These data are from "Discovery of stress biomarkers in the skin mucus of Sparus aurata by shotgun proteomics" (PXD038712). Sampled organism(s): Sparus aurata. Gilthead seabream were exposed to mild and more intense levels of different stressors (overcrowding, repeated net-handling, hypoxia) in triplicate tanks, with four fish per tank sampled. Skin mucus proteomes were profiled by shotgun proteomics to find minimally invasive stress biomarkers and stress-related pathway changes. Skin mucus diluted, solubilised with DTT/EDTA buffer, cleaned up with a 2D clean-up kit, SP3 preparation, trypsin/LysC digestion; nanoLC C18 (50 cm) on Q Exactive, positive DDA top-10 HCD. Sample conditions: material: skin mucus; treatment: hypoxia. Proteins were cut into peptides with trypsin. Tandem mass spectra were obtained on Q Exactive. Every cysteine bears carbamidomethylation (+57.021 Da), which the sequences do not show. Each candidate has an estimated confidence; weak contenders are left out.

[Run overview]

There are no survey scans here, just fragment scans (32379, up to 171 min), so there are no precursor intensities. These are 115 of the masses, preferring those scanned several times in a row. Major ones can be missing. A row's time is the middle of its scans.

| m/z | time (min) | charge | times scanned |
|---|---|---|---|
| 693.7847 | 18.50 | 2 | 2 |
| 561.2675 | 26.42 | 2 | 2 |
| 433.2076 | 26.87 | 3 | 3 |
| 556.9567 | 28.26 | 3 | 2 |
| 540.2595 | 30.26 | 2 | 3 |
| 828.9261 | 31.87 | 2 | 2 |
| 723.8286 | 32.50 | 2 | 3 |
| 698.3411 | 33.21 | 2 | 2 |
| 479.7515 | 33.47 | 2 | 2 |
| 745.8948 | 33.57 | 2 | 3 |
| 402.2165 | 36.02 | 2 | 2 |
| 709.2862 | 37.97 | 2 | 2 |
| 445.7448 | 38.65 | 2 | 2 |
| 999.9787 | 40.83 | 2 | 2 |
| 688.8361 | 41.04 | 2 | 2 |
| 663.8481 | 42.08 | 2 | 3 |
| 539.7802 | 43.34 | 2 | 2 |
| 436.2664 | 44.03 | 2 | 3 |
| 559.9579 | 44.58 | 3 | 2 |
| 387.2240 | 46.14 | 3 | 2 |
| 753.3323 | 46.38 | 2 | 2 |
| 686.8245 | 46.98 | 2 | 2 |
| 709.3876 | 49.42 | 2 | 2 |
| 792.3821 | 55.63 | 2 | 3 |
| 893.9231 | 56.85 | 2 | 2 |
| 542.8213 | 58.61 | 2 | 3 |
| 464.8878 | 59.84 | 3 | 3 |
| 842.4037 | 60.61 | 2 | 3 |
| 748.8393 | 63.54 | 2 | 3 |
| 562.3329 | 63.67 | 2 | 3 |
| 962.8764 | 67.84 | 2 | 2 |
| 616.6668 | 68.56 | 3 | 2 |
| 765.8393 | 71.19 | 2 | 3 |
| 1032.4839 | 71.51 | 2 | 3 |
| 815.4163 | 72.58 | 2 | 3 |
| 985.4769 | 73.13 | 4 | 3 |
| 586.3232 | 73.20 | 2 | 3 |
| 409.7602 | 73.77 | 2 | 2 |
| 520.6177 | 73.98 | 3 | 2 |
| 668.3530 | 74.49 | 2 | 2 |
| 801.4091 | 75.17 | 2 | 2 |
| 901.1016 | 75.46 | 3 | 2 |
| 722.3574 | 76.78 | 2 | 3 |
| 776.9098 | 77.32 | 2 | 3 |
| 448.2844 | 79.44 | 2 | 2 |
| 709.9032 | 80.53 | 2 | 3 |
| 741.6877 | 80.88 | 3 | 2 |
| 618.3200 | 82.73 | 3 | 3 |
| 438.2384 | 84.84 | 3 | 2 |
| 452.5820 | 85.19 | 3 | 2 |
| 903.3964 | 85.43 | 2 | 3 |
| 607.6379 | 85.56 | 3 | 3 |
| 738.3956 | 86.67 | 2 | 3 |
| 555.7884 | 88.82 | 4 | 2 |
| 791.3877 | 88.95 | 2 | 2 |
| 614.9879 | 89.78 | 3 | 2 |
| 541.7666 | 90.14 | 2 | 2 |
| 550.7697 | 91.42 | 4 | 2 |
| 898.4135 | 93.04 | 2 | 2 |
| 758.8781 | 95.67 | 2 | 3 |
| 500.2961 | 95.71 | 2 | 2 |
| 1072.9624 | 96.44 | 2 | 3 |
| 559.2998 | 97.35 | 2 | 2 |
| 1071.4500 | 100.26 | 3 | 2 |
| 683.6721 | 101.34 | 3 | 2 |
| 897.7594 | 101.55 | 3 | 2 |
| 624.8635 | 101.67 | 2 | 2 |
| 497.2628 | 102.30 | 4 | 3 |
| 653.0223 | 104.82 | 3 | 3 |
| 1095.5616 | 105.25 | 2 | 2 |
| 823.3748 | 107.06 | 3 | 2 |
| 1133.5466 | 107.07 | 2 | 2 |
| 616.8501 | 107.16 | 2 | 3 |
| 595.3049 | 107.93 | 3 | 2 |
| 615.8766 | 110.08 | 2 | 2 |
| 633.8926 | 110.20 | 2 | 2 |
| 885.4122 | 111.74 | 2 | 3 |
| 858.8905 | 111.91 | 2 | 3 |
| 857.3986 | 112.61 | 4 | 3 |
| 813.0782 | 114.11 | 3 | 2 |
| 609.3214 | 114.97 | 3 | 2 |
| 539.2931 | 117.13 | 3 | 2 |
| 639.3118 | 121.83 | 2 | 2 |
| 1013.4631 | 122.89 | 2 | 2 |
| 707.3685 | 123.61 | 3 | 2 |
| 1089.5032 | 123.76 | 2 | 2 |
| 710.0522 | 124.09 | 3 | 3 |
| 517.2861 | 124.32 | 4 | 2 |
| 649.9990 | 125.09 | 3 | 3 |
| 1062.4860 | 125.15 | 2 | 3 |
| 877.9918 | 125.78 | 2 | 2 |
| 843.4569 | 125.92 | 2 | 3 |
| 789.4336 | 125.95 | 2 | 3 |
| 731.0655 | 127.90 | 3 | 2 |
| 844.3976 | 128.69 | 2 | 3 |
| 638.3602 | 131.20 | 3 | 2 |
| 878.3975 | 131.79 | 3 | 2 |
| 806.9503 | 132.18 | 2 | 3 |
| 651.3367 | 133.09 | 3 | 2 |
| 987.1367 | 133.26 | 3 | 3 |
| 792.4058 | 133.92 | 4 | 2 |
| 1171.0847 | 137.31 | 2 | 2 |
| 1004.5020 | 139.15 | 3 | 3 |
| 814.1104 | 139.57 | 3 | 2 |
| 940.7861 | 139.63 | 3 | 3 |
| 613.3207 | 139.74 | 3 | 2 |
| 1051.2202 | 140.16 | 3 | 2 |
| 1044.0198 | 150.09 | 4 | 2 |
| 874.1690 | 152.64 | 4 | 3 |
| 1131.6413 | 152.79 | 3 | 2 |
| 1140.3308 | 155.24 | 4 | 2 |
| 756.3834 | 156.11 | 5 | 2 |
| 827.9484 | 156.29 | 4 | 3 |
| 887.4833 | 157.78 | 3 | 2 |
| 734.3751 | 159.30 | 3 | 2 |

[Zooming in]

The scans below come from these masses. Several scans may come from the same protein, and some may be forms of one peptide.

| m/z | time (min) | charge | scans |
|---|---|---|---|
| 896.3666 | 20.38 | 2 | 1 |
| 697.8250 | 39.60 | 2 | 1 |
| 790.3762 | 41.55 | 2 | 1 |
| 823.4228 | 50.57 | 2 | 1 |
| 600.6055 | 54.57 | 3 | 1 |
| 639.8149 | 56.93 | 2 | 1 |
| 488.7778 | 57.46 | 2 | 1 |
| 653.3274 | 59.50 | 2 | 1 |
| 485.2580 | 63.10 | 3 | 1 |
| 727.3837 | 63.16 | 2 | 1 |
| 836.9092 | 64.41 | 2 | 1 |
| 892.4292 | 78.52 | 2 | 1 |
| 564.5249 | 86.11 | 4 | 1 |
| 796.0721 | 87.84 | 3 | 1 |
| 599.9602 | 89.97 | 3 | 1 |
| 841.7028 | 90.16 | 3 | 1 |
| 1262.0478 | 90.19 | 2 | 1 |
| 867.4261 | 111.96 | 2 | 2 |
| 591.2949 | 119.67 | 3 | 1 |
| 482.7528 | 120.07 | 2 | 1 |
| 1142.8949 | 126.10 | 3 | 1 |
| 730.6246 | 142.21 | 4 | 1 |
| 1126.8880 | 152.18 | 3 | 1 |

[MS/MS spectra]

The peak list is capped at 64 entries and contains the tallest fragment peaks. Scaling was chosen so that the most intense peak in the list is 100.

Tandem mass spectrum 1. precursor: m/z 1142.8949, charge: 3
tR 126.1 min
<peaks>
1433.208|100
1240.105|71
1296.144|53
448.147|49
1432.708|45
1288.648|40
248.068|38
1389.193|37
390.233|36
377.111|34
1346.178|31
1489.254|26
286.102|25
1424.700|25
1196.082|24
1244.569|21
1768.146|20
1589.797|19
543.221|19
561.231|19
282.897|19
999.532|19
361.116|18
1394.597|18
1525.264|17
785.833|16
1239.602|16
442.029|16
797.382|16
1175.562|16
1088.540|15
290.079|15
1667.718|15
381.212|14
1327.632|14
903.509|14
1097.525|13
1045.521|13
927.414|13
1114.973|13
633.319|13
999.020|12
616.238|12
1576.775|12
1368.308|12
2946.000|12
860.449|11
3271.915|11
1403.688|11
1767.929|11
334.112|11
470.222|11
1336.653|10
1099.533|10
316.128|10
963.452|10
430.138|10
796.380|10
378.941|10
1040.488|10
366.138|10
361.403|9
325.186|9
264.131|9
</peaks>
Ranking:
1. SCEALSSVLSSQSSSLRELDLSNNNLQDSGVK at M+2 | about even
2. SCEALSSVISSQSSSLRELDLSNNNLQDSGVK at M+2 | about even
Fragment matches, assuming the first: 1433.208 y27^2 13C, 1240.105 y23^2 13C, 1296.144 y24^2, 448.147 b4, 1432.708 y27^2, 1288.648 y12, 248.068 b2, 1389.193 y26^2, 390.233 y4, 377.111 b3, 1489.254 y28^2, 1196.082 y22^2, 543.221 b5-18, 561.231 b5, 361.116 int(CEA), 1239.602 y23^2, 1175.562 y11, 290.079 int(CE), 633.319 y6, 860.449 y8, 430.138 b4-18

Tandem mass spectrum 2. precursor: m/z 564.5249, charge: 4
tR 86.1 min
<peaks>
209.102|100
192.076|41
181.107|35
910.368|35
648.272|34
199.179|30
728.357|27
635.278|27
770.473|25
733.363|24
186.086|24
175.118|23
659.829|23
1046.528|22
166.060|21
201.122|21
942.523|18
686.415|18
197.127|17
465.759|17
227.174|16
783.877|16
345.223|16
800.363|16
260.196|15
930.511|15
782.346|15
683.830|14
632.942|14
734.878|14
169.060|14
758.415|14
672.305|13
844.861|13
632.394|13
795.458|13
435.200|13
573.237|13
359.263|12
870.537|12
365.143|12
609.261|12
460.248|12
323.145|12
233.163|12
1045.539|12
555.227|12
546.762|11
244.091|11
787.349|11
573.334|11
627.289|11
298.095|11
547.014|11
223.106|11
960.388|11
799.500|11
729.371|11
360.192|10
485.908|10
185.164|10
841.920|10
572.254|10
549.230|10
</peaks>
Ranking:
1. AHNSYVQHCIDWNRDVLK | almost certain
Fragment matches: 209.102 b2, 181.107 a2, 728.357 y11^2, 659.829 y10^2, 465.759 y7^2, 783.877 y12-17^2, 800.363 b7, 260.196 y2, 930.511 y7, 632.942 b15^3, 672.305 b6, 573.237 b5, 359.263 y3, 365.143 int(NSY), 323.145 b3, 1045.539 y8, 555.227 b5-18, 546.762 y17^4, 547.014 y17^4 13C, 485.908 y11^3, 841.920 y13^2, 572.254 int(DWNR), 549.230 b9^2

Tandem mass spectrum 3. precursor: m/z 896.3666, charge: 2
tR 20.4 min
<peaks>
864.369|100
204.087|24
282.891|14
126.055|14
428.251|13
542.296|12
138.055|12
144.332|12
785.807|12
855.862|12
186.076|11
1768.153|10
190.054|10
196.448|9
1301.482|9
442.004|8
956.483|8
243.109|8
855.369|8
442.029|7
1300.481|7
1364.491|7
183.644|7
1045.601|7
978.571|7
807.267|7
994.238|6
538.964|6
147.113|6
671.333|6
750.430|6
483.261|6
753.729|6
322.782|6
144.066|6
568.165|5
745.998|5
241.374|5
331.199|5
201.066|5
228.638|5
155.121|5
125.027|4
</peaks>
Ranking:
1. (+42.01)-M(+15.99)NQCEDREEGGPPSK | almost certain
Fragment matches: 864.369 prec-64^2, 428.251 y4, 542.296 y6, 190.054 b1, 956.483 y9, 1364.491 b11, 147.113 y1, 671.333 y7, 331.199 y3

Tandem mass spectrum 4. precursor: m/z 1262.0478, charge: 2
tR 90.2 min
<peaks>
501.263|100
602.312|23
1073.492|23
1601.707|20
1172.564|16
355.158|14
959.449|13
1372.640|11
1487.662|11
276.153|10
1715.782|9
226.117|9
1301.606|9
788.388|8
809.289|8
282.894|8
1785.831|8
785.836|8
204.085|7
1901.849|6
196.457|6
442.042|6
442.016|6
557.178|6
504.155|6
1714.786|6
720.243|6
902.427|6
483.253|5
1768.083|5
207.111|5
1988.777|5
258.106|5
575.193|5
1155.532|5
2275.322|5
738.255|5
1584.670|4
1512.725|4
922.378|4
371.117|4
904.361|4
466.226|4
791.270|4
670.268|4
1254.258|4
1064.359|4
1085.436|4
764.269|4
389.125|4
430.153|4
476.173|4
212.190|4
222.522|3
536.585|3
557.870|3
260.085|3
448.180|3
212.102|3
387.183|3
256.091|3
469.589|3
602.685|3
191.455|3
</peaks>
Ranking:
1. AYSGDEDALNDAEVNGNWTPQEK | almost certain
Fragment matches: 501.263 y4, 602.312 y5, 1073.492 y9, 1601.707 y14, 1172.564 y10, 355.158 int(PQE), 959.449 y8, 1372.640 y12, 1487.662 y13, 276.153 y2, 1715.782 y15 13C, 226.117 int(PQ), 1301.606 y11, 788.388 y6, 809.289 b8, 1785.831 y16, 1714.786 y15, 720.243 b7-18, 902.427 y7, 483.253 y4-18, 207.111 a2, 258.106 int(QE), 1155.532 y10-17, 738.255 b7, 1584.670 y14-17, 922.378 b9, 904.361 b9-18, 791.270 b8-18, 389.125 int(SGDE), 430.153 int(NDAE), 476.173 b5-18, 260.085 int(SGD), 387.183 y3-17

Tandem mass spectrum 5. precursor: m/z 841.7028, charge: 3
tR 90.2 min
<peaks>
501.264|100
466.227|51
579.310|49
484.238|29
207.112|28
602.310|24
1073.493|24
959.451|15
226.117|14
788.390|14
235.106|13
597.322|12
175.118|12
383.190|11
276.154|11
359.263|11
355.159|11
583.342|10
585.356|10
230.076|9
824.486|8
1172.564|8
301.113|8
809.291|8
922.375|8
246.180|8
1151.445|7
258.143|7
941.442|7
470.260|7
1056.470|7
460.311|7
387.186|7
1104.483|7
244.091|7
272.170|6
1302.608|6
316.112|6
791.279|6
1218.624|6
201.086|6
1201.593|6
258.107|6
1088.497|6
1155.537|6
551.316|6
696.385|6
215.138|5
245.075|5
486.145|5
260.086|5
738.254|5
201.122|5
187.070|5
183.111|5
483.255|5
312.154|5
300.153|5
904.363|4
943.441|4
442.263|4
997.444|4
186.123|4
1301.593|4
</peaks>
The same neutral mass as scan 4, at another charge and at about the same time. The peaks in common include scan 4's y2, y4, y5, y6, y8, y9, y10 and y11.
Ranking:
1. AYSGDEDALNDAEVNGNWTPQEK | almost certain
Fragment matches: 501.264 y4, 484.238 y4-17, 207.112 a2, 602.310 y5, 1073.493 y9, 959.451 y8, 226.117 int(PQ), 788.390 y6, 235.106 b2, 276.154 y2, 355.159 int(PQE), 230.076 int(ND), 1172.564 y10, 301.113 int(NDA), 809.291 b8, 922.375 b9, 1151.445 b11, 258.143 y2-18, 941.442 y8-18, 1056.470 y9-17, 387.186 y3-17, 316.112 int(EDA), 791.279 b8-18, 201.086 int(AE), 258.107 int(QE), 1155.537 y10-17, 245.075 int(DE), 260.086 int(SGD), 738.254 b7, 187.070 int(DA), 483.255 y4-18, 300.153 int(DAL), 904.363 b9-18, 1301.593 y11

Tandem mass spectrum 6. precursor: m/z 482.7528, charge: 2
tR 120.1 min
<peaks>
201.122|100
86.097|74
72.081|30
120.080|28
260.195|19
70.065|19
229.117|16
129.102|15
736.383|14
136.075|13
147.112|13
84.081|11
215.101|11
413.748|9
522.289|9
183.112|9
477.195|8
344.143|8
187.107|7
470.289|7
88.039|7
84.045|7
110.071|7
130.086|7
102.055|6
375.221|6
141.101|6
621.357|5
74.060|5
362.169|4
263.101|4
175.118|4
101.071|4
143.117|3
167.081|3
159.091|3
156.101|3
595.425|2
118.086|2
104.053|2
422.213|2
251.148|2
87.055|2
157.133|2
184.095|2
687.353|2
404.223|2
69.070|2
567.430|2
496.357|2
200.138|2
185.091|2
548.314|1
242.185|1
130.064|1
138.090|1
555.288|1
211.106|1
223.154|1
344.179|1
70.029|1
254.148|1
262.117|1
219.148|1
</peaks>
Ranking:
1. DLDVFDLK | almost certain
Fragment matches: 201.122 a2, 86.097 imm. L/I, 72.081 imm. V, 120.080 imm. F, 260.195 y2, 229.117 b2, 129.102 y1-18, 736.383 y6, 147.112 y1, 84.081 imm. K-17, 215.101 int(DV), 522.289 y4, 477.195 int(DVFD), 344.143 b3, 187.107 int(DV-28), 88.039 a1, 130.086 y1-17, 375.221 y3, 621.357 y5, 362.169 int(DVF), 263.101 int(FD), 242.185 y2-18, 211.106 b2-18

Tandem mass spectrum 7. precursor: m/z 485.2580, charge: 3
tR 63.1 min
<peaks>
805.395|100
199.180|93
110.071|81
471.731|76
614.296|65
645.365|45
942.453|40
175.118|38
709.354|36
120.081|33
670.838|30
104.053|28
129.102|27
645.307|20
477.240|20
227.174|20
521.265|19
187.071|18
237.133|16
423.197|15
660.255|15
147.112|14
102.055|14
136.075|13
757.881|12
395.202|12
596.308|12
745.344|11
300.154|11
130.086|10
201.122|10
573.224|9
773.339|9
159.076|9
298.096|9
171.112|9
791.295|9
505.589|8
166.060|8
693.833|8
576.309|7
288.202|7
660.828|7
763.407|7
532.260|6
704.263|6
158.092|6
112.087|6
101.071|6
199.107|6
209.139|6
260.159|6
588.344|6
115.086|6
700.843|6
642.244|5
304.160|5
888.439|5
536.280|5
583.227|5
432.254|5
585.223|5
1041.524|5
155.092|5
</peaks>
Ranking:
1. LLGEVHCGSNVLR | almost certain
Fragment matches: 805.395 y7, 199.180 a2, 110.071 imm. H, 471.731 y8^2, 614.296 y11^2, 645.365 y6, 942.453 y8, 175.118 y1, 670.838 y12^2, 227.174 b2, 521.265 y9^2, 187.071 int(GE), 237.133 int(VH), 423.197 int(GEVH), 102.055 imm. E, 300.154 int(LGE), 159.076 int(GE-28), 298.096 int(HC), 171.112 int(LG), 288.202 y2, 158.092 y1-17, 112.087 imm. R-17, 209.139 int(VH-28), 588.344 y5, 1041.524 y9

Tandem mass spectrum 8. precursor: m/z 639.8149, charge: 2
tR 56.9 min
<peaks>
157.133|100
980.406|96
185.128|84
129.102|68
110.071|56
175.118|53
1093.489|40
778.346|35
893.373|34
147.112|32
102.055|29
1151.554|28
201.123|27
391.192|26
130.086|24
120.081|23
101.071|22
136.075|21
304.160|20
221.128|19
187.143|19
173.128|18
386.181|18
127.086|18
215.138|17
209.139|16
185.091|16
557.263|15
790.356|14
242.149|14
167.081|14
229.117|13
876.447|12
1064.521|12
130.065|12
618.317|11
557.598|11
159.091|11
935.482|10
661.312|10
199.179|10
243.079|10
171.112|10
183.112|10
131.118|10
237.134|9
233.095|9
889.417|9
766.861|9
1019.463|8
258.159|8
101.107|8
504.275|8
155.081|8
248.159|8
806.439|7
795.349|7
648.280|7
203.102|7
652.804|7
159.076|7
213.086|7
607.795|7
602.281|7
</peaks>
Ranking:
1. ALLSDCNLSER at M+1 | highly likely
Fragment matches: 157.133 a2, 980.406 y8, 185.128 b2, 175.118 y1, 1093.489 y9, 778.346 y6, 893.373 y7, 102.055 imm. E, 391.192 y3, 304.160 y2, 618.317 y5, 504.275 y4
Likely also present: KSEEEIEFLR/2 at m/z 640.33, with 806.439 y6, 935.482 y7, 1064.521 y8, 1151.554 y9

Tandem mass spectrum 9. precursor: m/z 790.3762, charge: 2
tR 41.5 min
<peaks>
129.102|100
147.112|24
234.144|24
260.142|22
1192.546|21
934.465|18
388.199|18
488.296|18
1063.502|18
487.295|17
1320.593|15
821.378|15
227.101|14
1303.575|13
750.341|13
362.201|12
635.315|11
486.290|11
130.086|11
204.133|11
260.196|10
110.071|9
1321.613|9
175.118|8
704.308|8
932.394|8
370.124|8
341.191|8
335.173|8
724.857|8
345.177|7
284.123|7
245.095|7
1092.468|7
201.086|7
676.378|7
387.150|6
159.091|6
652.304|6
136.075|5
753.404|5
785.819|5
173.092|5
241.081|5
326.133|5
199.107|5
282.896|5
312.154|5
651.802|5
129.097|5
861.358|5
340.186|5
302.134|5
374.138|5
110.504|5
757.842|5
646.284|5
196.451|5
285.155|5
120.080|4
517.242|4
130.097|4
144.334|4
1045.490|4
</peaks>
Ranking:
1. MKQEELADCLQSK | almost certain
Fragment matches: 129.102 y1-18, 147.112 y1, 234.144 y2, 260.142 b2, 1192.546 y10, 934.465 y8, 388.199 b3, 1063.502 y9, 1320.593 y11, 821.378 y7, 1303.575 y11-17, 750.341 y6, 362.201 y3, 635.315 y5, 130.086 y1-17, 724.857 y12^2, 345.177 y3-17, 387.150 int(QEE), 652.304 y11-18^2 13C, 651.802 y11-18^2, 646.284 b5, 517.242 b4, 1045.490 y9-18

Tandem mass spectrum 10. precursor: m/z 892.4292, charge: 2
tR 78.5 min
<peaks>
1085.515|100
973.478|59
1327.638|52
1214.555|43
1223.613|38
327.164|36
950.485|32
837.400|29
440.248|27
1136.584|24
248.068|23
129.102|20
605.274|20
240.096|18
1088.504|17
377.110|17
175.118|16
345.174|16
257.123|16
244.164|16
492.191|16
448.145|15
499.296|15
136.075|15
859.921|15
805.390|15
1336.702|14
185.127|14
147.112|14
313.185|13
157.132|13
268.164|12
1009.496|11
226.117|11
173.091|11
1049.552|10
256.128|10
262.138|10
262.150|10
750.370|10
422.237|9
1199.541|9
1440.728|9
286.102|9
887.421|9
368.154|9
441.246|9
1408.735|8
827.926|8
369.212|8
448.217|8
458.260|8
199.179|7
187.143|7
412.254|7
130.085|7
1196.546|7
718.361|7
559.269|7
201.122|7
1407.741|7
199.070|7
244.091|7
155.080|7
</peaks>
Ranking:
1. SCEALSSVLSSQSSSVR | almost certain
Fragment matches: 1223.613 y12, 950.485 y9, 837.400 y8, 1136.584 y11, 248.068 b2, 377.110 b3, 175.118 y1, 448.145 b4, 1336.702 y13, 1049.552 y10, 750.370 y7, 1408.735 y14 13C, 1407.741 y14
Likely also present: ATATIIEPTGESDNPLR/2 at m/z 892.96, with 173.091 b2, 345.174 b4, 458.260 b5, 499.296 y4, 887.421 y8, 1085.515 y10, 1214.555 y11, 1327.638 y12, 1440.728 y13

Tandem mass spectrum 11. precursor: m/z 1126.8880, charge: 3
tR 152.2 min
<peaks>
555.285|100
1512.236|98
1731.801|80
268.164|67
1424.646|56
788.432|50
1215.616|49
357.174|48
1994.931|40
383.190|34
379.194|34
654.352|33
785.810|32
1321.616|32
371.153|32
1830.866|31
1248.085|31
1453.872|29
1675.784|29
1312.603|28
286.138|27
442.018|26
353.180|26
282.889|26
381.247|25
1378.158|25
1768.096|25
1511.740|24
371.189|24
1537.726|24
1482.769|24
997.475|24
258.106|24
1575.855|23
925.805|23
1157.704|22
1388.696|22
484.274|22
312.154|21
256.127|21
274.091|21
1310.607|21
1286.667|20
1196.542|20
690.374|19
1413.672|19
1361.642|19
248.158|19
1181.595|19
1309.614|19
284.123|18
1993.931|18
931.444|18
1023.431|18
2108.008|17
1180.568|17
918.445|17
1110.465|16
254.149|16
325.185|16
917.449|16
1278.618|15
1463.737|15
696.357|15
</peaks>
Ranking:
1. VQEPVALFSDWLYVGHIDEFMTFVPAPDR | almost certain
Fragment matches: 555.285 y5, 1731.801 y15, 268.164 int(PVA), 1424.646 y12, 357.174 b3, 1994.931 y17 13C, 654.352 y6, 1321.616 y22^2, 1830.866 y16, 1248.085 y21^2, 1312.603 y22-18^2, 381.247 int(PVAL), 1378.158 y23^2, 1511.740 y26^2, 1537.726 y13, 997.475 y17^2, 1310.607 y11 13C, 1413.672 y24^2, 1309.614 y11, 284.123 int(APD), 1993.931 y17, 1180.568 y10

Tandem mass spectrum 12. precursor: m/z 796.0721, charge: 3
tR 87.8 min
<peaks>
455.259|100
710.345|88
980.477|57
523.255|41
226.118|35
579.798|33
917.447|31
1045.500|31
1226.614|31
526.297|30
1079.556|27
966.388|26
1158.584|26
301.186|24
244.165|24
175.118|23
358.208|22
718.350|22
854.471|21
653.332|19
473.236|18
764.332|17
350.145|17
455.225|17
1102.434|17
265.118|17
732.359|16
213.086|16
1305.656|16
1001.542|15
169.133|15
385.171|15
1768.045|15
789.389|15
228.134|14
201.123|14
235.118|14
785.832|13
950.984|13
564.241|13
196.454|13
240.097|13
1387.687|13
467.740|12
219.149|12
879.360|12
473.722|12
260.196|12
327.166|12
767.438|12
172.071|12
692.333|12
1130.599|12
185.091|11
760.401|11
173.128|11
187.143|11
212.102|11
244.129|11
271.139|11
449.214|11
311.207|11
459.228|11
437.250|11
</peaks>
Ranking:
1. QTTAAPTTGGLNGGSAFSGALAPGPGK | highly likely
Fragment matches: 455.259 y5, 226.118 int(APG), 526.297 y6, 301.186 y3, 358.208 y4, 854.471 y10, 473.236 b5, 455.225 b5-18, 213.086 b2-17, 1001.542 y11, 385.171 b4-17, 228.134 y5^2, 1387.687 y16, 767.438 y9, 212.102 b2-18, 244.129 int(TAA)

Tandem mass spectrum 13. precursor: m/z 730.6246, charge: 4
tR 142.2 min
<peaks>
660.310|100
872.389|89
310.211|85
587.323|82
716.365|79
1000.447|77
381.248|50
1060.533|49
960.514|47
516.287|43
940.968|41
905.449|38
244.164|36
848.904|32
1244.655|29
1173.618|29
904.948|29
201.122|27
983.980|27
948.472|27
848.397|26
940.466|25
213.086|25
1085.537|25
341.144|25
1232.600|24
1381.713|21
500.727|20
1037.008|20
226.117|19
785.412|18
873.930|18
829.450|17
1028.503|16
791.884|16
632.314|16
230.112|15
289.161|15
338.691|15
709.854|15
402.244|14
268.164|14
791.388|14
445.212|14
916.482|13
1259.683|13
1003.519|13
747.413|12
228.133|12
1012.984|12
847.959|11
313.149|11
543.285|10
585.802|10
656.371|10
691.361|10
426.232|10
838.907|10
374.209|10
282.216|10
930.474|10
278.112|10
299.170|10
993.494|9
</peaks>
Ranking:
1. TCRLEPDQPQSIIHALGSSLEANLNR | almost certain
Fragment matches: 660.310 b5, 872.389 b7, 587.323 y5, 716.365 y6, 1000.447 b8, 1060.533 y10, 960.514 y18^2, 516.287 y4, 1244.655 y12, 1173.618 y11, 201.122 int(SI), 213.086 int(PD), 341.144 int(PDQ), 1381.713 y13, 500.727 b8^2, 1037.008 b19-18^2, 226.117 int(QP), 873.930 b15^2, 829.450 y7, 632.314 a5, 289.161 y2, 402.244 y3, 916.482 y8, 1003.519 y9, 228.133 int(NL), 847.959 y16^2, 313.149 int(PQS), 691.361 y13^2, 426.232 int(PQSI), 930.474 b16^2, 299.170 int(ANL), 993.494 b18-18^2

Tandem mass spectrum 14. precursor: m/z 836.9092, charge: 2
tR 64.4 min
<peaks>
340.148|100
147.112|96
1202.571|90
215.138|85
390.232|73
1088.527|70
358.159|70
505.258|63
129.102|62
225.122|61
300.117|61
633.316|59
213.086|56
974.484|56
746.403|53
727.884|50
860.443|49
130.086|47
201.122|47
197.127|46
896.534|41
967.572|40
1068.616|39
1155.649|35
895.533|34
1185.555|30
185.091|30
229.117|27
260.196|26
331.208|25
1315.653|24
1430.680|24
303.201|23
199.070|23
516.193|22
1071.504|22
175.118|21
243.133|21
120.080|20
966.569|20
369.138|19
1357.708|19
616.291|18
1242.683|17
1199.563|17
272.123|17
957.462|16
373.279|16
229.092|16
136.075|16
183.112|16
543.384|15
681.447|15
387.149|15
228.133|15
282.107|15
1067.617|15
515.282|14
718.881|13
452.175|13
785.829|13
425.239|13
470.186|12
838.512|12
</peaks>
Ranking:
1. ELDLNNNNLQDSGVK | more likely than not
2. ELDLGGNNNLQDSGVK | less likely
Fragment matches, assuming the first: 340.148 b3-18, 147.112 y1, 1202.571 y11, 215.138 a2, 390.232 y4, 1088.527 y10, 358.159 b3, 505.258 y5, 129.102 y1-18, 225.122 b2-18, 633.316 y6, 974.484 y9, 746.403 y7, 860.443 y8, 130.086 y1-17, 201.122 int(LD-28), 229.117 int(LD), 1315.653 y12, 1430.680 y13, 303.201 y3, 1071.504 y10-17, 243.133 b2, 616.291 y6-17, 957.462 y9-17, 229.092 int(NN), 228.133 int(LN)

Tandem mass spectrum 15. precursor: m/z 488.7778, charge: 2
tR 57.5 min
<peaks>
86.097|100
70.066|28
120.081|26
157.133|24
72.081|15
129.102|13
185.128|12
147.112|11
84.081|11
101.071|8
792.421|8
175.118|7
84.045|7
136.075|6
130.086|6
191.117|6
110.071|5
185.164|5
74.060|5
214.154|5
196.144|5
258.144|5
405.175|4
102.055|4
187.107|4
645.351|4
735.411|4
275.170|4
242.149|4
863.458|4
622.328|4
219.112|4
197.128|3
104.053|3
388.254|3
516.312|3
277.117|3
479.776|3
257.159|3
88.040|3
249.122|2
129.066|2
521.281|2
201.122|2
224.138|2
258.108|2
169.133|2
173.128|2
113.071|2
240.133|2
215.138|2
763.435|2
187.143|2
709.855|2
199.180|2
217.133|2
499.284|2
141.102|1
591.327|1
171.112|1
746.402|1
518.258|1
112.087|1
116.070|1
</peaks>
Ranking:
1. LAFEQLQK | almost certain
Fragment matches: 86.097 imm. L/I, 120.081 imm. F, 157.133 a2, 129.102 y1-18, 185.128 b2, 147.112 y1, 84.081 imm. K-17, 101.071 imm. Q, 792.421 y6, 84.045 imm. E-18, 130.086 y1-17, 191.117 int(AF-28), 214.154 int(QL-28), 258.144 y2-17, 405.175 int(FEQ), 102.055 imm. E, 645.351 y5, 275.170 y2, 242.149 int(QL), 863.458 y7, 219.112 int(AF), 388.254 y3, 516.312 y4, 277.117 int(FE), 257.159 y2-18, 249.122 int(FE-28), 258.108 int(EQ), 499.284 y4-17, 518.258 int(FEQL)

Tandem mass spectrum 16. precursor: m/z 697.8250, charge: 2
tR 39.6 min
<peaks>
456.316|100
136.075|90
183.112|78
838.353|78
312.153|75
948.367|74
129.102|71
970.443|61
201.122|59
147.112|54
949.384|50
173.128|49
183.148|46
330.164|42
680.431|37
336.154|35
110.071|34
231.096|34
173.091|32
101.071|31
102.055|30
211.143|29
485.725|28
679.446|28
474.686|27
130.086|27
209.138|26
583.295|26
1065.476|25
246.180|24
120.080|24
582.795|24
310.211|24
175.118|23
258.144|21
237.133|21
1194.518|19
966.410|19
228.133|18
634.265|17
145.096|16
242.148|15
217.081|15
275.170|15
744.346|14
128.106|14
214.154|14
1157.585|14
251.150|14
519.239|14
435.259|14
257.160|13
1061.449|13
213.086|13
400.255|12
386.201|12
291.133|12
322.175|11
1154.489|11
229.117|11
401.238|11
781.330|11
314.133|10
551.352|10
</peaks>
Ranking:
1. VTEVQGFDDEQK | almost certain
Fragment matches: 183.112 b2-18, 838.353 y7, 312.153 b3-18, 129.102 y1-18, 201.122 b2, 147.112 y1, 949.384 y8-17, 173.128 a2, 330.164 b3, 101.071 imm. Q, 102.055 imm. E, 130.086 y1-17, 1065.476 y9, 120.080 imm. F, 258.144 y2-17, 1194.518 y10, 966.410 y8, 634.265 y5, 275.170 y2, 744.346 b7-17, 519.239 y4, 257.160 y2-18, 386.201 y3-18, 781.330 y6

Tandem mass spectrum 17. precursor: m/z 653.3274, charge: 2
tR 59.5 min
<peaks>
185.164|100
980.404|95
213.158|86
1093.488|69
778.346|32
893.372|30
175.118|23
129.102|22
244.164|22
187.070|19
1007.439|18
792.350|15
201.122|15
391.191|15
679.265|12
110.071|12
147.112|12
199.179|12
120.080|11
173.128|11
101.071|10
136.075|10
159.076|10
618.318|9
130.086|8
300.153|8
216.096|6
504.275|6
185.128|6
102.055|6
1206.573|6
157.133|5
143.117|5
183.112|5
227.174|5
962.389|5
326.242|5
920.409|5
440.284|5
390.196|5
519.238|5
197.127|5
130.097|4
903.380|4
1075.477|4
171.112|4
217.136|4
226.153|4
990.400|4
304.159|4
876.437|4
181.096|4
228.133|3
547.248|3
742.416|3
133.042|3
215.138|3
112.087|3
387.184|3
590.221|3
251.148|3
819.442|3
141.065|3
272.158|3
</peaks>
Ranking:
1. VLLSDCNLSER | almost certain
Fragment matches: 185.164 a2, 980.404 y8, 213.158 b2, 1093.488 y9, 778.346 y6, 893.372 y7, 175.118 y1, 201.122 int(LS), 391.191 y3, 199.179 int(LL-28), 173.128 int(LS-28), 618.318 y5, 504.275 y4, 102.055 imm. E, 1206.573 y10, 183.112 int(LS-18), 227.174 int(LL), 962.389 y8-18, 326.242 b3, 1075.477 y9-18, 304.159 y2, 228.133 int(NL), 547.248 y9^2, 133.042 imm. C(cam), 112.087 imm. R-17

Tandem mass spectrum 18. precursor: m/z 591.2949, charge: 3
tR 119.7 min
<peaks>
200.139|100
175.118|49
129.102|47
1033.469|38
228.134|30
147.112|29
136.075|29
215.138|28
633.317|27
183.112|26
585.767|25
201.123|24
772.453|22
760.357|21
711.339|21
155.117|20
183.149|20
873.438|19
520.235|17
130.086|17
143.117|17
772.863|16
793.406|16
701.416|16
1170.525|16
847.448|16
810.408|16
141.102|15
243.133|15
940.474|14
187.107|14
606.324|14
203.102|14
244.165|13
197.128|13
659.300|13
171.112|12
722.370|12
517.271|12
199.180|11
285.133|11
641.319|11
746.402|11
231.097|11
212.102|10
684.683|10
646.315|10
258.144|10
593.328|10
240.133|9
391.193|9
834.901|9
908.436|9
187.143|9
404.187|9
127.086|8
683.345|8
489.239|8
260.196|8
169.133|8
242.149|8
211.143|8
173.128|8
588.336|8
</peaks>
Ranking:
1. NINLFHCLNELNDR | highly likely
Fragment matches: 200.139 a2, 175.118 y1, 1033.469 y8, 228.134 b2, 585.767 y9^2, 760.357 y6, 873.438 y7, 772.863 y12^2, 1170.525 y9, 659.300 y10^2, 517.271 y4, 646.315 y5, 404.187 y3
Likely also present: ELFAEFGELK/2 at m/z 591.81, with 147.112 y1, 243.133 b2, 260.196 y2, 593.328 y5, 722.370 y6, 793.406 y7, 940.474 y8

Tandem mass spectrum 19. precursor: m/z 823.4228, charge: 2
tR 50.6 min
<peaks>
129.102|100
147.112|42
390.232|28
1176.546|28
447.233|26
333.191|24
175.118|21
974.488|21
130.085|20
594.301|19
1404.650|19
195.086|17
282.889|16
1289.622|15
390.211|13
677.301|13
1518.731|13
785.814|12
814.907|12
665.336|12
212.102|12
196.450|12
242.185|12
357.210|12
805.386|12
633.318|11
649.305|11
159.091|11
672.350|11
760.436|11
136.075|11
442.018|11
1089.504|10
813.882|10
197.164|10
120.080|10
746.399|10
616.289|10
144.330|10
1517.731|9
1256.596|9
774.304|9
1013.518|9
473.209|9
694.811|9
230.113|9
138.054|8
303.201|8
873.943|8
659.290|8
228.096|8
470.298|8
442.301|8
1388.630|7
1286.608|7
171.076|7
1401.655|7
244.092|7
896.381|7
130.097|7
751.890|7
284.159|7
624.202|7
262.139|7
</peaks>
Ranking:
1. KLDLSDNNLQDSGVK | almost certain
Fragment matches: 129.102 y1-18, 147.112 y1, 390.232 y4, 1176.546 y11, 974.488 y9, 130.085 y1-17, 1404.650 y13, 1289.622 y12, 1518.731 y14 13C, 814.907 prec-17^2, 242.185 b2, 357.210 b3, 633.318 y6, 672.350 b6, 1089.504 y10, 746.399 y7, 616.289 y6-17, 1517.731 y14, 1256.596 b11, 1013.518 b9, 303.201 y3, 470.298 b4, 442.301 a4

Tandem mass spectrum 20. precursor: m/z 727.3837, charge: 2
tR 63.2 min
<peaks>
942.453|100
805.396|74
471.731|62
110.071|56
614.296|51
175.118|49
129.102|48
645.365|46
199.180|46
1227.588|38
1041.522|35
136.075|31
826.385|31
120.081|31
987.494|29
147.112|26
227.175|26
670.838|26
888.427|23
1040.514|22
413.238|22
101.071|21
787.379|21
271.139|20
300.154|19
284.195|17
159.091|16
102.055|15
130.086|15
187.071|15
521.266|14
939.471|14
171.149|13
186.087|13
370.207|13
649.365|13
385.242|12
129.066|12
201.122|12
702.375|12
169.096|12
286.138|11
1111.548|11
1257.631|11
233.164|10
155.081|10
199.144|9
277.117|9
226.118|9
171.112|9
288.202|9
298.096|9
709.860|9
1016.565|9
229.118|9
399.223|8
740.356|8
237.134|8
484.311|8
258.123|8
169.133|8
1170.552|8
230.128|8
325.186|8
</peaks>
Same neutral mass as scan 7, in a different charge state and at about the same time. Recurring here: scan 7's y6, y7, y8, y8^2, y9, y9^2, y11^2 and y12^2.
Ranking:
1. LLGEVHCGSNVLR | almost certain
Fragment matches: 942.453 y8, 805.396 y7, 471.731 y8^2, 110.071 imm. H, 614.296 y11^2, 175.118 y1, 645.365 y6, 199.180 a2, 1227.588 y11, 1041.522 y9, 227.175 b2, 670.838 y12^2, 413.238 b4, 787.379 y7-18, 300.154 int(LGE), 284.195 b3, 102.055 imm. E, 187.071 int(GE), 521.266 y9^2, 649.365 b6, 385.242 a4, 201.122 int(EV-28), 286.138 int(GEV), 171.112 int(LG), 288.202 y2, 298.096 int(HC), 229.118 int(EV), 399.223 int(LGEV), 237.134 int(VH), 325.186 b6^2

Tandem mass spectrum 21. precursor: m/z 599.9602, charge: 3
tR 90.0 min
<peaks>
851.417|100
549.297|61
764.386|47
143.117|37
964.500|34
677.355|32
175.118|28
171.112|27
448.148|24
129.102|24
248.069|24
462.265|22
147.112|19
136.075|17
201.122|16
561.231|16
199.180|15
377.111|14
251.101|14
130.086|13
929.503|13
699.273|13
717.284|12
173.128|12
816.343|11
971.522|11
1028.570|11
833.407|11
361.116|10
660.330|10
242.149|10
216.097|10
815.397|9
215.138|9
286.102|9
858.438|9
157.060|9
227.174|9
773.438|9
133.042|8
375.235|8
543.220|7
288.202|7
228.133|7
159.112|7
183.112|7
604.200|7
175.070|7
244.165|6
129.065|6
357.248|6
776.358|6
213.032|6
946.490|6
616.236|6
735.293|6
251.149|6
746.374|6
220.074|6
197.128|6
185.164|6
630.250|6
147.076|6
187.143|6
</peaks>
Ranking:
1. SCEALSSVLSSQSSSLR | more likely than not
2. SCEALSSVISSQSSSLR | less likely
Fragment matches, assuming the first: 851.417 y8, 549.297 y5, 764.386 y7, 964.500 y9, 677.355 y6, 175.118 y1, 448.148 b4, 248.069 b2, 462.265 y4, 201.122 int(LS), 561.231 b5, 377.111 b3, 717.284 b7-18, 173.128 int(LS-28), 833.407 y8-18, 361.116 int(CEA), 660.330 y6-17, 216.097 int(SQ), 157.060 int(SS-18), 133.042 imm. C(cam), 375.235 y3, 543.220 b5-18, 288.202 y2, 183.112 int(LS-18), 175.070 int(SS), 946.490 y9-18, 735.293 b7, 746.374 y7-18, 220.074 a2, 630.250 b6-18, 147.076 int(SS-28)

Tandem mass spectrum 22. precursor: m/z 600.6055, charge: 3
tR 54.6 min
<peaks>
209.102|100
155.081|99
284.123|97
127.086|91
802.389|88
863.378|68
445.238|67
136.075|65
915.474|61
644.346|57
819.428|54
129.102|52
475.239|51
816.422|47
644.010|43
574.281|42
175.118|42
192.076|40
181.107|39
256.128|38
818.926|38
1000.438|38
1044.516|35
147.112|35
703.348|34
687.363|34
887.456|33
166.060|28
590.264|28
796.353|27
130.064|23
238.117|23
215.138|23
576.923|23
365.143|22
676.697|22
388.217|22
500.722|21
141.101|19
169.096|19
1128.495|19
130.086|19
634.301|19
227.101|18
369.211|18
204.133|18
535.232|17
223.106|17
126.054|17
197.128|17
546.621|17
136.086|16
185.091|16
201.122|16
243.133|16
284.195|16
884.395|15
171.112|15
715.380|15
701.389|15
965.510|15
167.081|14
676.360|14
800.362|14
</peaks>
Relative to scan 2, the neutral mass is about 455.28 Da lighter. Shared peaks include scan 2's b2 and b7. Shifted by that mass, divided by the ion's charge: scan 2's y7 to 475.239 (y3 here), y8 to 590.264 (y4 here), y11^2 to 500.722 (y7^2 here).
Ranking:
1. AHNSYVQHCIDWNR | almost certain
Fragment matches: 209.102 b2, 863.378 y6, 136.075 imm. Y, 475.239 y3, 175.118 y1, 181.107 a2, 1000.438 y7, 703.348 y5, 590.264 y4, 796.353 y12^2, 576.923 y13^3, 365.143 int(NSY), 500.722 y7^2, 1128.495 y8, 800.362 b7
Likely also present: GPEIDIEGPSGK/2 at m/z 599.80, with 147.112 y1, 155.081 b2, 204.133 y2, 284.123 b3, 388.217 y4, 445.238 y5, 574.281 y6, 687.363 y7, 802.389 y8, 915.474 y9, 1044.516 y10

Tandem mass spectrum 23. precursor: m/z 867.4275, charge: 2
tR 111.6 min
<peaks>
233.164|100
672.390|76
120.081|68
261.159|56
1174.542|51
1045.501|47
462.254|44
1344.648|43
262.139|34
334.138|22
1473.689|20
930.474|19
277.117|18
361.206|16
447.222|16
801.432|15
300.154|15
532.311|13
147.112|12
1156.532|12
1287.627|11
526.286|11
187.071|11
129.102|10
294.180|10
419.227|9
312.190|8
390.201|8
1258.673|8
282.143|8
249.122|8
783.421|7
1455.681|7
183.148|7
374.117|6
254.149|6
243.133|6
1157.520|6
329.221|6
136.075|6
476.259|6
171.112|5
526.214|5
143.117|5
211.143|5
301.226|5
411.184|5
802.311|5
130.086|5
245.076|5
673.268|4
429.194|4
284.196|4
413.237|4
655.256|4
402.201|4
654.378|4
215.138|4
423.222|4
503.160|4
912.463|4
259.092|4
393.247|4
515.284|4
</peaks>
Ranking:
1. LFEGLEDEEPITVDK | almost certain
Fragment matches: 233.164 a2, 672.390 y6, 120.081 imm. F, 261.159 b2, 1174.542 y10, 1045.501 y9, 462.254 y4, 1344.648 y12, 262.139 y2, 334.138 int(FEG), 1473.689 y13, 930.474 y8, 277.117 int(FE), 361.206 y3, 447.222 b4, 801.432 y7, 300.154 int(EGL), 147.112 y1, 1156.532 y10-18, 1287.627 y11, 526.286 int(PITVD), 187.071 int(EG), 129.102 y1-18, 294.180 int(PIT-18), 419.227 a4, 312.190 int(PIT), 390.201 b3, 282.143 int(EGL-18), 249.122 int(FE-28), 783.421 y7-18, 1455.681 y13-18, 183.148 int(PI-28), 374.117 int(EDE), 243.133 int(LE), 1157.520 y10-17, 171.112 int(GL), 143.117 int(GL-28), 211.143 int(PI), 130.086 y1-17, 245.076 int(ED), 429.194 int(EGLE), 654.378 y6-18, 215.138 int(IT), 503.160 int(EDEE), 912.463 y8-18, 259.092 int(EE)

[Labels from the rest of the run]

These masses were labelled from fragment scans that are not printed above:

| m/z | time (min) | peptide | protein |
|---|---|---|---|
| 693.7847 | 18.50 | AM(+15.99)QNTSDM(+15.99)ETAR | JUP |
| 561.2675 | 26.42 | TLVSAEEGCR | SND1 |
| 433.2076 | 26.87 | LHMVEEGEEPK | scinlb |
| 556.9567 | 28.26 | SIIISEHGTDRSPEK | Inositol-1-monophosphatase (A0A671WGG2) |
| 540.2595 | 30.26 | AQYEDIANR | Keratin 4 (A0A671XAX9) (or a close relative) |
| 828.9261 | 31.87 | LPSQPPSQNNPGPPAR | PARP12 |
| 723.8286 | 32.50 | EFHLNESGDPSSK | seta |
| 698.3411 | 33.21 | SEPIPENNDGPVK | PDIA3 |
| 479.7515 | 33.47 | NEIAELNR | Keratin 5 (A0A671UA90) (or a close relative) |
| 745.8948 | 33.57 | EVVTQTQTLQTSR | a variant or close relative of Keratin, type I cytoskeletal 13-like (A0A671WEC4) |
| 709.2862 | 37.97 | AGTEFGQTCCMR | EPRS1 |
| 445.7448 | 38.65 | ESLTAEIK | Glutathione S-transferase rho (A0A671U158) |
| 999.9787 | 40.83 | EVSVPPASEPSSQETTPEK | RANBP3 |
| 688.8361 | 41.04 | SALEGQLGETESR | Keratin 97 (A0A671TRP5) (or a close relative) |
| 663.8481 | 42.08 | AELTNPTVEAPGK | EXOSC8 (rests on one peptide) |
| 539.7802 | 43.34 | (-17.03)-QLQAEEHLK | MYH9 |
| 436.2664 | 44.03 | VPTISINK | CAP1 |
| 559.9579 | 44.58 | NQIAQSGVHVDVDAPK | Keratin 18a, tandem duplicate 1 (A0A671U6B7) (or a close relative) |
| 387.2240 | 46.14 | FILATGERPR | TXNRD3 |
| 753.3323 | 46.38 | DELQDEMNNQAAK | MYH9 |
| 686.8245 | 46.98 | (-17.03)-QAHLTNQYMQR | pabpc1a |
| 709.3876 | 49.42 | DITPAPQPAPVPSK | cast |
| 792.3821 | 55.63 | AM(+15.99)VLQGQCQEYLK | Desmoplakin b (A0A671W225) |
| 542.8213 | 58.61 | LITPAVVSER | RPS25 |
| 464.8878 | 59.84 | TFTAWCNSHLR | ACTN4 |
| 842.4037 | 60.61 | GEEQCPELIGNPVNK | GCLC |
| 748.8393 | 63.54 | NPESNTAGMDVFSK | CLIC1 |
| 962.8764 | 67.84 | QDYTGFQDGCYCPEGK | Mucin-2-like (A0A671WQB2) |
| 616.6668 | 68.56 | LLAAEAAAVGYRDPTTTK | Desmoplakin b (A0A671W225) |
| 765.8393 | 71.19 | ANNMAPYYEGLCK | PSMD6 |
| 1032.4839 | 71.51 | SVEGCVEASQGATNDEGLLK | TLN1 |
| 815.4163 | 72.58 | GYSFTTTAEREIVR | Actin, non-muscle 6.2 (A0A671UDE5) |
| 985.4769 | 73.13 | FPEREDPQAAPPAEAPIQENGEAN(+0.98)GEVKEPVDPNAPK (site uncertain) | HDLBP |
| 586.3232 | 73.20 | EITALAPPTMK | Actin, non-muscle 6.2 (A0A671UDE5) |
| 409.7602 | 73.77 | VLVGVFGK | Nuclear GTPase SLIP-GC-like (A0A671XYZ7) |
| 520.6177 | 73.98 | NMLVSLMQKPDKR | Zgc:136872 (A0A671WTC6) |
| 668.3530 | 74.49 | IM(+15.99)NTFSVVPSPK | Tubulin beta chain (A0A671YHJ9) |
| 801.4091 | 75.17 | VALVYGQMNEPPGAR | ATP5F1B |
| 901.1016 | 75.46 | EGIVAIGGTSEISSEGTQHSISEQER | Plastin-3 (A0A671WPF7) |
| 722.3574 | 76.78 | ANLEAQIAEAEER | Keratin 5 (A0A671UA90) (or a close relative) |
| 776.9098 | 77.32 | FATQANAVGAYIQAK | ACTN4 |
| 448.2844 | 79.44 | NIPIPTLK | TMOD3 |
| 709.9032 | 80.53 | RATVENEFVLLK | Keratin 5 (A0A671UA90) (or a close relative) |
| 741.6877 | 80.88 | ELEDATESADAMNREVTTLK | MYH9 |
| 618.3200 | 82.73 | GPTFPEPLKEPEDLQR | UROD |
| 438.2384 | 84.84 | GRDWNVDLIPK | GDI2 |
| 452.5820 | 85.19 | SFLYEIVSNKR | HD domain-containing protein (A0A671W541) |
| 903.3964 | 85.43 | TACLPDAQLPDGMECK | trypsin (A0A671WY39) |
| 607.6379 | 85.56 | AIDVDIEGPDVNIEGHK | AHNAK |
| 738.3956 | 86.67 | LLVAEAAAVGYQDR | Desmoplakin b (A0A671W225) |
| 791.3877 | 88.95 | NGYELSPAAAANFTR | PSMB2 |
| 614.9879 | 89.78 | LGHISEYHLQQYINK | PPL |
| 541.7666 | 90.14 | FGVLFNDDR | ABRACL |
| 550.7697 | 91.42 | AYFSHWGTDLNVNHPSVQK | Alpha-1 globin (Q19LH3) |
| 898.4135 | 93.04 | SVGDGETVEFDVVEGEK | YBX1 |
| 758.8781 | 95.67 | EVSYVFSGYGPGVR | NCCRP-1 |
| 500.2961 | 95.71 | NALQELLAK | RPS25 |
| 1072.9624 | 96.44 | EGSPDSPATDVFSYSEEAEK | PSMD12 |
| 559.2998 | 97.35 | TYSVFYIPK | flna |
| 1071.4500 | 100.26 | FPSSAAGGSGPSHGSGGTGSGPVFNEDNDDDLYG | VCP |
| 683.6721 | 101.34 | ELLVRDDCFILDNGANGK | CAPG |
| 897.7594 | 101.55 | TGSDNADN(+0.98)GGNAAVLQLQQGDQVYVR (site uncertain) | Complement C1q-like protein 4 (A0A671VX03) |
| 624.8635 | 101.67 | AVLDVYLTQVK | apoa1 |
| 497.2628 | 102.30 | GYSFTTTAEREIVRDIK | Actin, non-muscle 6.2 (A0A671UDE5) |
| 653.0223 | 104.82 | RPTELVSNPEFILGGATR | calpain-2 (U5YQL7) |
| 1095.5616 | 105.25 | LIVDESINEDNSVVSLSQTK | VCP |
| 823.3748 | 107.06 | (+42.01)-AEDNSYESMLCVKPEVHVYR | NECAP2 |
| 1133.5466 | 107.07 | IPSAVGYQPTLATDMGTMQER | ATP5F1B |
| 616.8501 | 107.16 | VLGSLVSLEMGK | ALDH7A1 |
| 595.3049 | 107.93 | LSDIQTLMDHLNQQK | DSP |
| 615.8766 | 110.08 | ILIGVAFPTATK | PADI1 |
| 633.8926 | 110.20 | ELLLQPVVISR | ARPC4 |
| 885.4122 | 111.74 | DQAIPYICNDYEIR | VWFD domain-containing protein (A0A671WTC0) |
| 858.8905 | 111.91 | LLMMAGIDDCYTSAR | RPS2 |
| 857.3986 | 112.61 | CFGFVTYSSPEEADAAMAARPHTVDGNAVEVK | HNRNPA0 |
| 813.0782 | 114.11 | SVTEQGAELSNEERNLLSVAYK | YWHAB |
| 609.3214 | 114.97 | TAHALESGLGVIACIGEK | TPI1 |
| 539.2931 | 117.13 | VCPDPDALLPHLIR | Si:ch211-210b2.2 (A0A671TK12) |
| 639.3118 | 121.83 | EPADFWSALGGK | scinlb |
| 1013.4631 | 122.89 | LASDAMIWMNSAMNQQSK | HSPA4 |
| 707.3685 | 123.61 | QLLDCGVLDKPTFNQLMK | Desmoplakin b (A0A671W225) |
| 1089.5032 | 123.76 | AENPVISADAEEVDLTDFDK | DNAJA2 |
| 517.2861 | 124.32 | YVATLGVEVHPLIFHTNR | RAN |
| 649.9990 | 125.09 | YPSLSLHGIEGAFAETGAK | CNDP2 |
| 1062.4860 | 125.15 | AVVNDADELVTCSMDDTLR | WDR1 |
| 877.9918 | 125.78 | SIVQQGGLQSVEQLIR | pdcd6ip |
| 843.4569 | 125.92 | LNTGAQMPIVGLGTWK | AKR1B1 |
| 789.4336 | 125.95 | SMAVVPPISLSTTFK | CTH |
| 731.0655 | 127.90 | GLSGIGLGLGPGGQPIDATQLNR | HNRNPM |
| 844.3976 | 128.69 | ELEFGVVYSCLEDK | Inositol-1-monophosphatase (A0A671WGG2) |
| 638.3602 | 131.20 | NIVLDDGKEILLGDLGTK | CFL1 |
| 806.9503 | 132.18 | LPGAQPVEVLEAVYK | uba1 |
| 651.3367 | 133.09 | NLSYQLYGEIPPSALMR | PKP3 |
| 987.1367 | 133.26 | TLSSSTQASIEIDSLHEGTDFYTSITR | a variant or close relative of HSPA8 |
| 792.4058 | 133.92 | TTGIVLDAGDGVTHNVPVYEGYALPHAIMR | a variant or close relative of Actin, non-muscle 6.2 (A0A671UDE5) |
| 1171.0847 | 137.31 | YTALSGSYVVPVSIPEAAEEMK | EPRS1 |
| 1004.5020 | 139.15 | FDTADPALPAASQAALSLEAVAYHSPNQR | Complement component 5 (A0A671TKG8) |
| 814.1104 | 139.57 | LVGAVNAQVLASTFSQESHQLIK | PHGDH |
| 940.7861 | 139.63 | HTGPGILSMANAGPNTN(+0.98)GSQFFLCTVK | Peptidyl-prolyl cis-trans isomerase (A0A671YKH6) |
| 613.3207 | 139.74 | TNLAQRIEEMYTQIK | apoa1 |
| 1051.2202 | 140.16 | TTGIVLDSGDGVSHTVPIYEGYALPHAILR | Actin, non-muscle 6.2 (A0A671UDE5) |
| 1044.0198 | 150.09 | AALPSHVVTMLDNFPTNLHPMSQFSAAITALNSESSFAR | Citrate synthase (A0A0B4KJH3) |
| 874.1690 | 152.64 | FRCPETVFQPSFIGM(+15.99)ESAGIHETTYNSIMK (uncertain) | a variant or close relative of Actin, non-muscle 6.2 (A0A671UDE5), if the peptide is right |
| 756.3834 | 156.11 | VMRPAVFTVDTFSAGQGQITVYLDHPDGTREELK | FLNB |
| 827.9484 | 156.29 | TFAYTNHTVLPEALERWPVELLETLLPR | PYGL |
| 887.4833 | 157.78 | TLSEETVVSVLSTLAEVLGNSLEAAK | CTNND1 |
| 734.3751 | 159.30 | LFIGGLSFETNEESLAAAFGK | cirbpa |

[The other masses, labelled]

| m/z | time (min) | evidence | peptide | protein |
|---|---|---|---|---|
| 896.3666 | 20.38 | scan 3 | (+42.01)-M(+15.99)NQCEDREEGGPPSK | B30.2/SPRY domain-containing protein (A0A671WV91) |
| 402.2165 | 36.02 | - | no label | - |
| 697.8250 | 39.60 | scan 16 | VTEVQGFDDEQK | a variant or close relative of B30.2/SPRY domain-containing protein (A0A671WV91) |
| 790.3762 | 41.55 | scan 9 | MKQEELADCLQSK | a variant or close relative of B30.2/SPRY domain-containing protein (A0A671WV91) |
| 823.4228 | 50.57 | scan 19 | KLDLSDNNLQDSGVK | a variant or close relative of B30.2/SPRY domain-containing protein (A0A671WV91) |
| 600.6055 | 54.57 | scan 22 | AHNSYVQHCIDWNR | PADI1 |
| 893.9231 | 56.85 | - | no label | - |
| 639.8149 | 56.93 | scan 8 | ALLSDCNLSER at M+1 | a variant or close relative of B30.2/SPRY domain-containing protein (A0A671WV91) |
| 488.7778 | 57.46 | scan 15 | LAFEQLQK | a variant or close relative of B30.2/SPRY domain-containing protein (A0A671WV91) |
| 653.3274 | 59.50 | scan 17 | VLLSDCNLSER | a variant or close relative of B30.2/SPRY domain-containing protein (A0A671WV91) |
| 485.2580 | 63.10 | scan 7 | LLGEVHCGSNVLR | PADI1 |
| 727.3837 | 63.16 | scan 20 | LLGEVHCGSNVLR | PADI1 |
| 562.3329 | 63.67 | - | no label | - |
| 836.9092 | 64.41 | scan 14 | ELDLNNNNLQDSGVK (uncertain) | B30.2/SPRY domain-containing protein (A0A671WV91), if the peptide is right |
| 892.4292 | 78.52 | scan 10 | SCEALSSVLSSQSSSVR | a variant or close relative of B30.2/SPRY domain-containing protein (A0A671WV91) |
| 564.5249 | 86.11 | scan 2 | AHNSYVQHCIDWNRDVLK | PADI1 |
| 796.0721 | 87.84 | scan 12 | QTTAAPTTGGLNGGSAFSGALAPGPGK | ASH2L |
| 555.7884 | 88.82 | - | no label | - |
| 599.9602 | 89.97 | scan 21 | SCEALSSVLSSQSSSLR (I or L uncertain) | B30.2/SPRY domain-containing protein (A0A671WV91) |
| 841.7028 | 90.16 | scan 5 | AYSGDEDALNDAEVNGNWTPQEK | pdcd4a |
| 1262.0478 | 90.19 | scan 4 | AYSGDEDALNDAEVNGNWTPQEK | pdcd4a |
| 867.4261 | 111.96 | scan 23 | LFEGLEDEEPITVDK | PADI1 |
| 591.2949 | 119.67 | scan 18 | NINLFHCLNELNDR | a variant or close relative of B30.2/SPRY domain-containing protein (A0A671WV91) |
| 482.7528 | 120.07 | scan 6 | DLDVFDLK | B30.2/SPRY domain-containing protein (A0A671WV91) |
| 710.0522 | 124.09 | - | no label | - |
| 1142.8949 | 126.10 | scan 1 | SCEALSSVLSSQSSSLRELDLSNNNLQDSGVK at M+2 (I or L uncertain) | B30.2/SPRY domain-containing protein (A0A671WV91) |
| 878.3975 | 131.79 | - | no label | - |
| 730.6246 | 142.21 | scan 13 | TCRLEPDQPQSIIHALGSSLEANLNR | PADI1 |
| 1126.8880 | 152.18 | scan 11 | VQEPVALFSDWLYVGHIDEFMTFVPAPDR | PADI1 |
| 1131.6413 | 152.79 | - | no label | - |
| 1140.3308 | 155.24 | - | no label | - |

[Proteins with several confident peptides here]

- Scans 1, 3, 6, 8, 9, 10, 15, 16, 17, 18, 19 and 21: 12 peptides of B30.2/SPRY domain-containing protein (LOC115577963, A0A671WV91) or of its close relatives. Scan 14 may belong here too.
- Scans 2, 7, 11, 13, 20, 22 and 23: 6 peptides of protein-arginine deiminase (PADI1, A0A671YIK1). These scans cover residues 27-52, 484-512, 542-556, 565-582 and 672-684 of its 696 residues.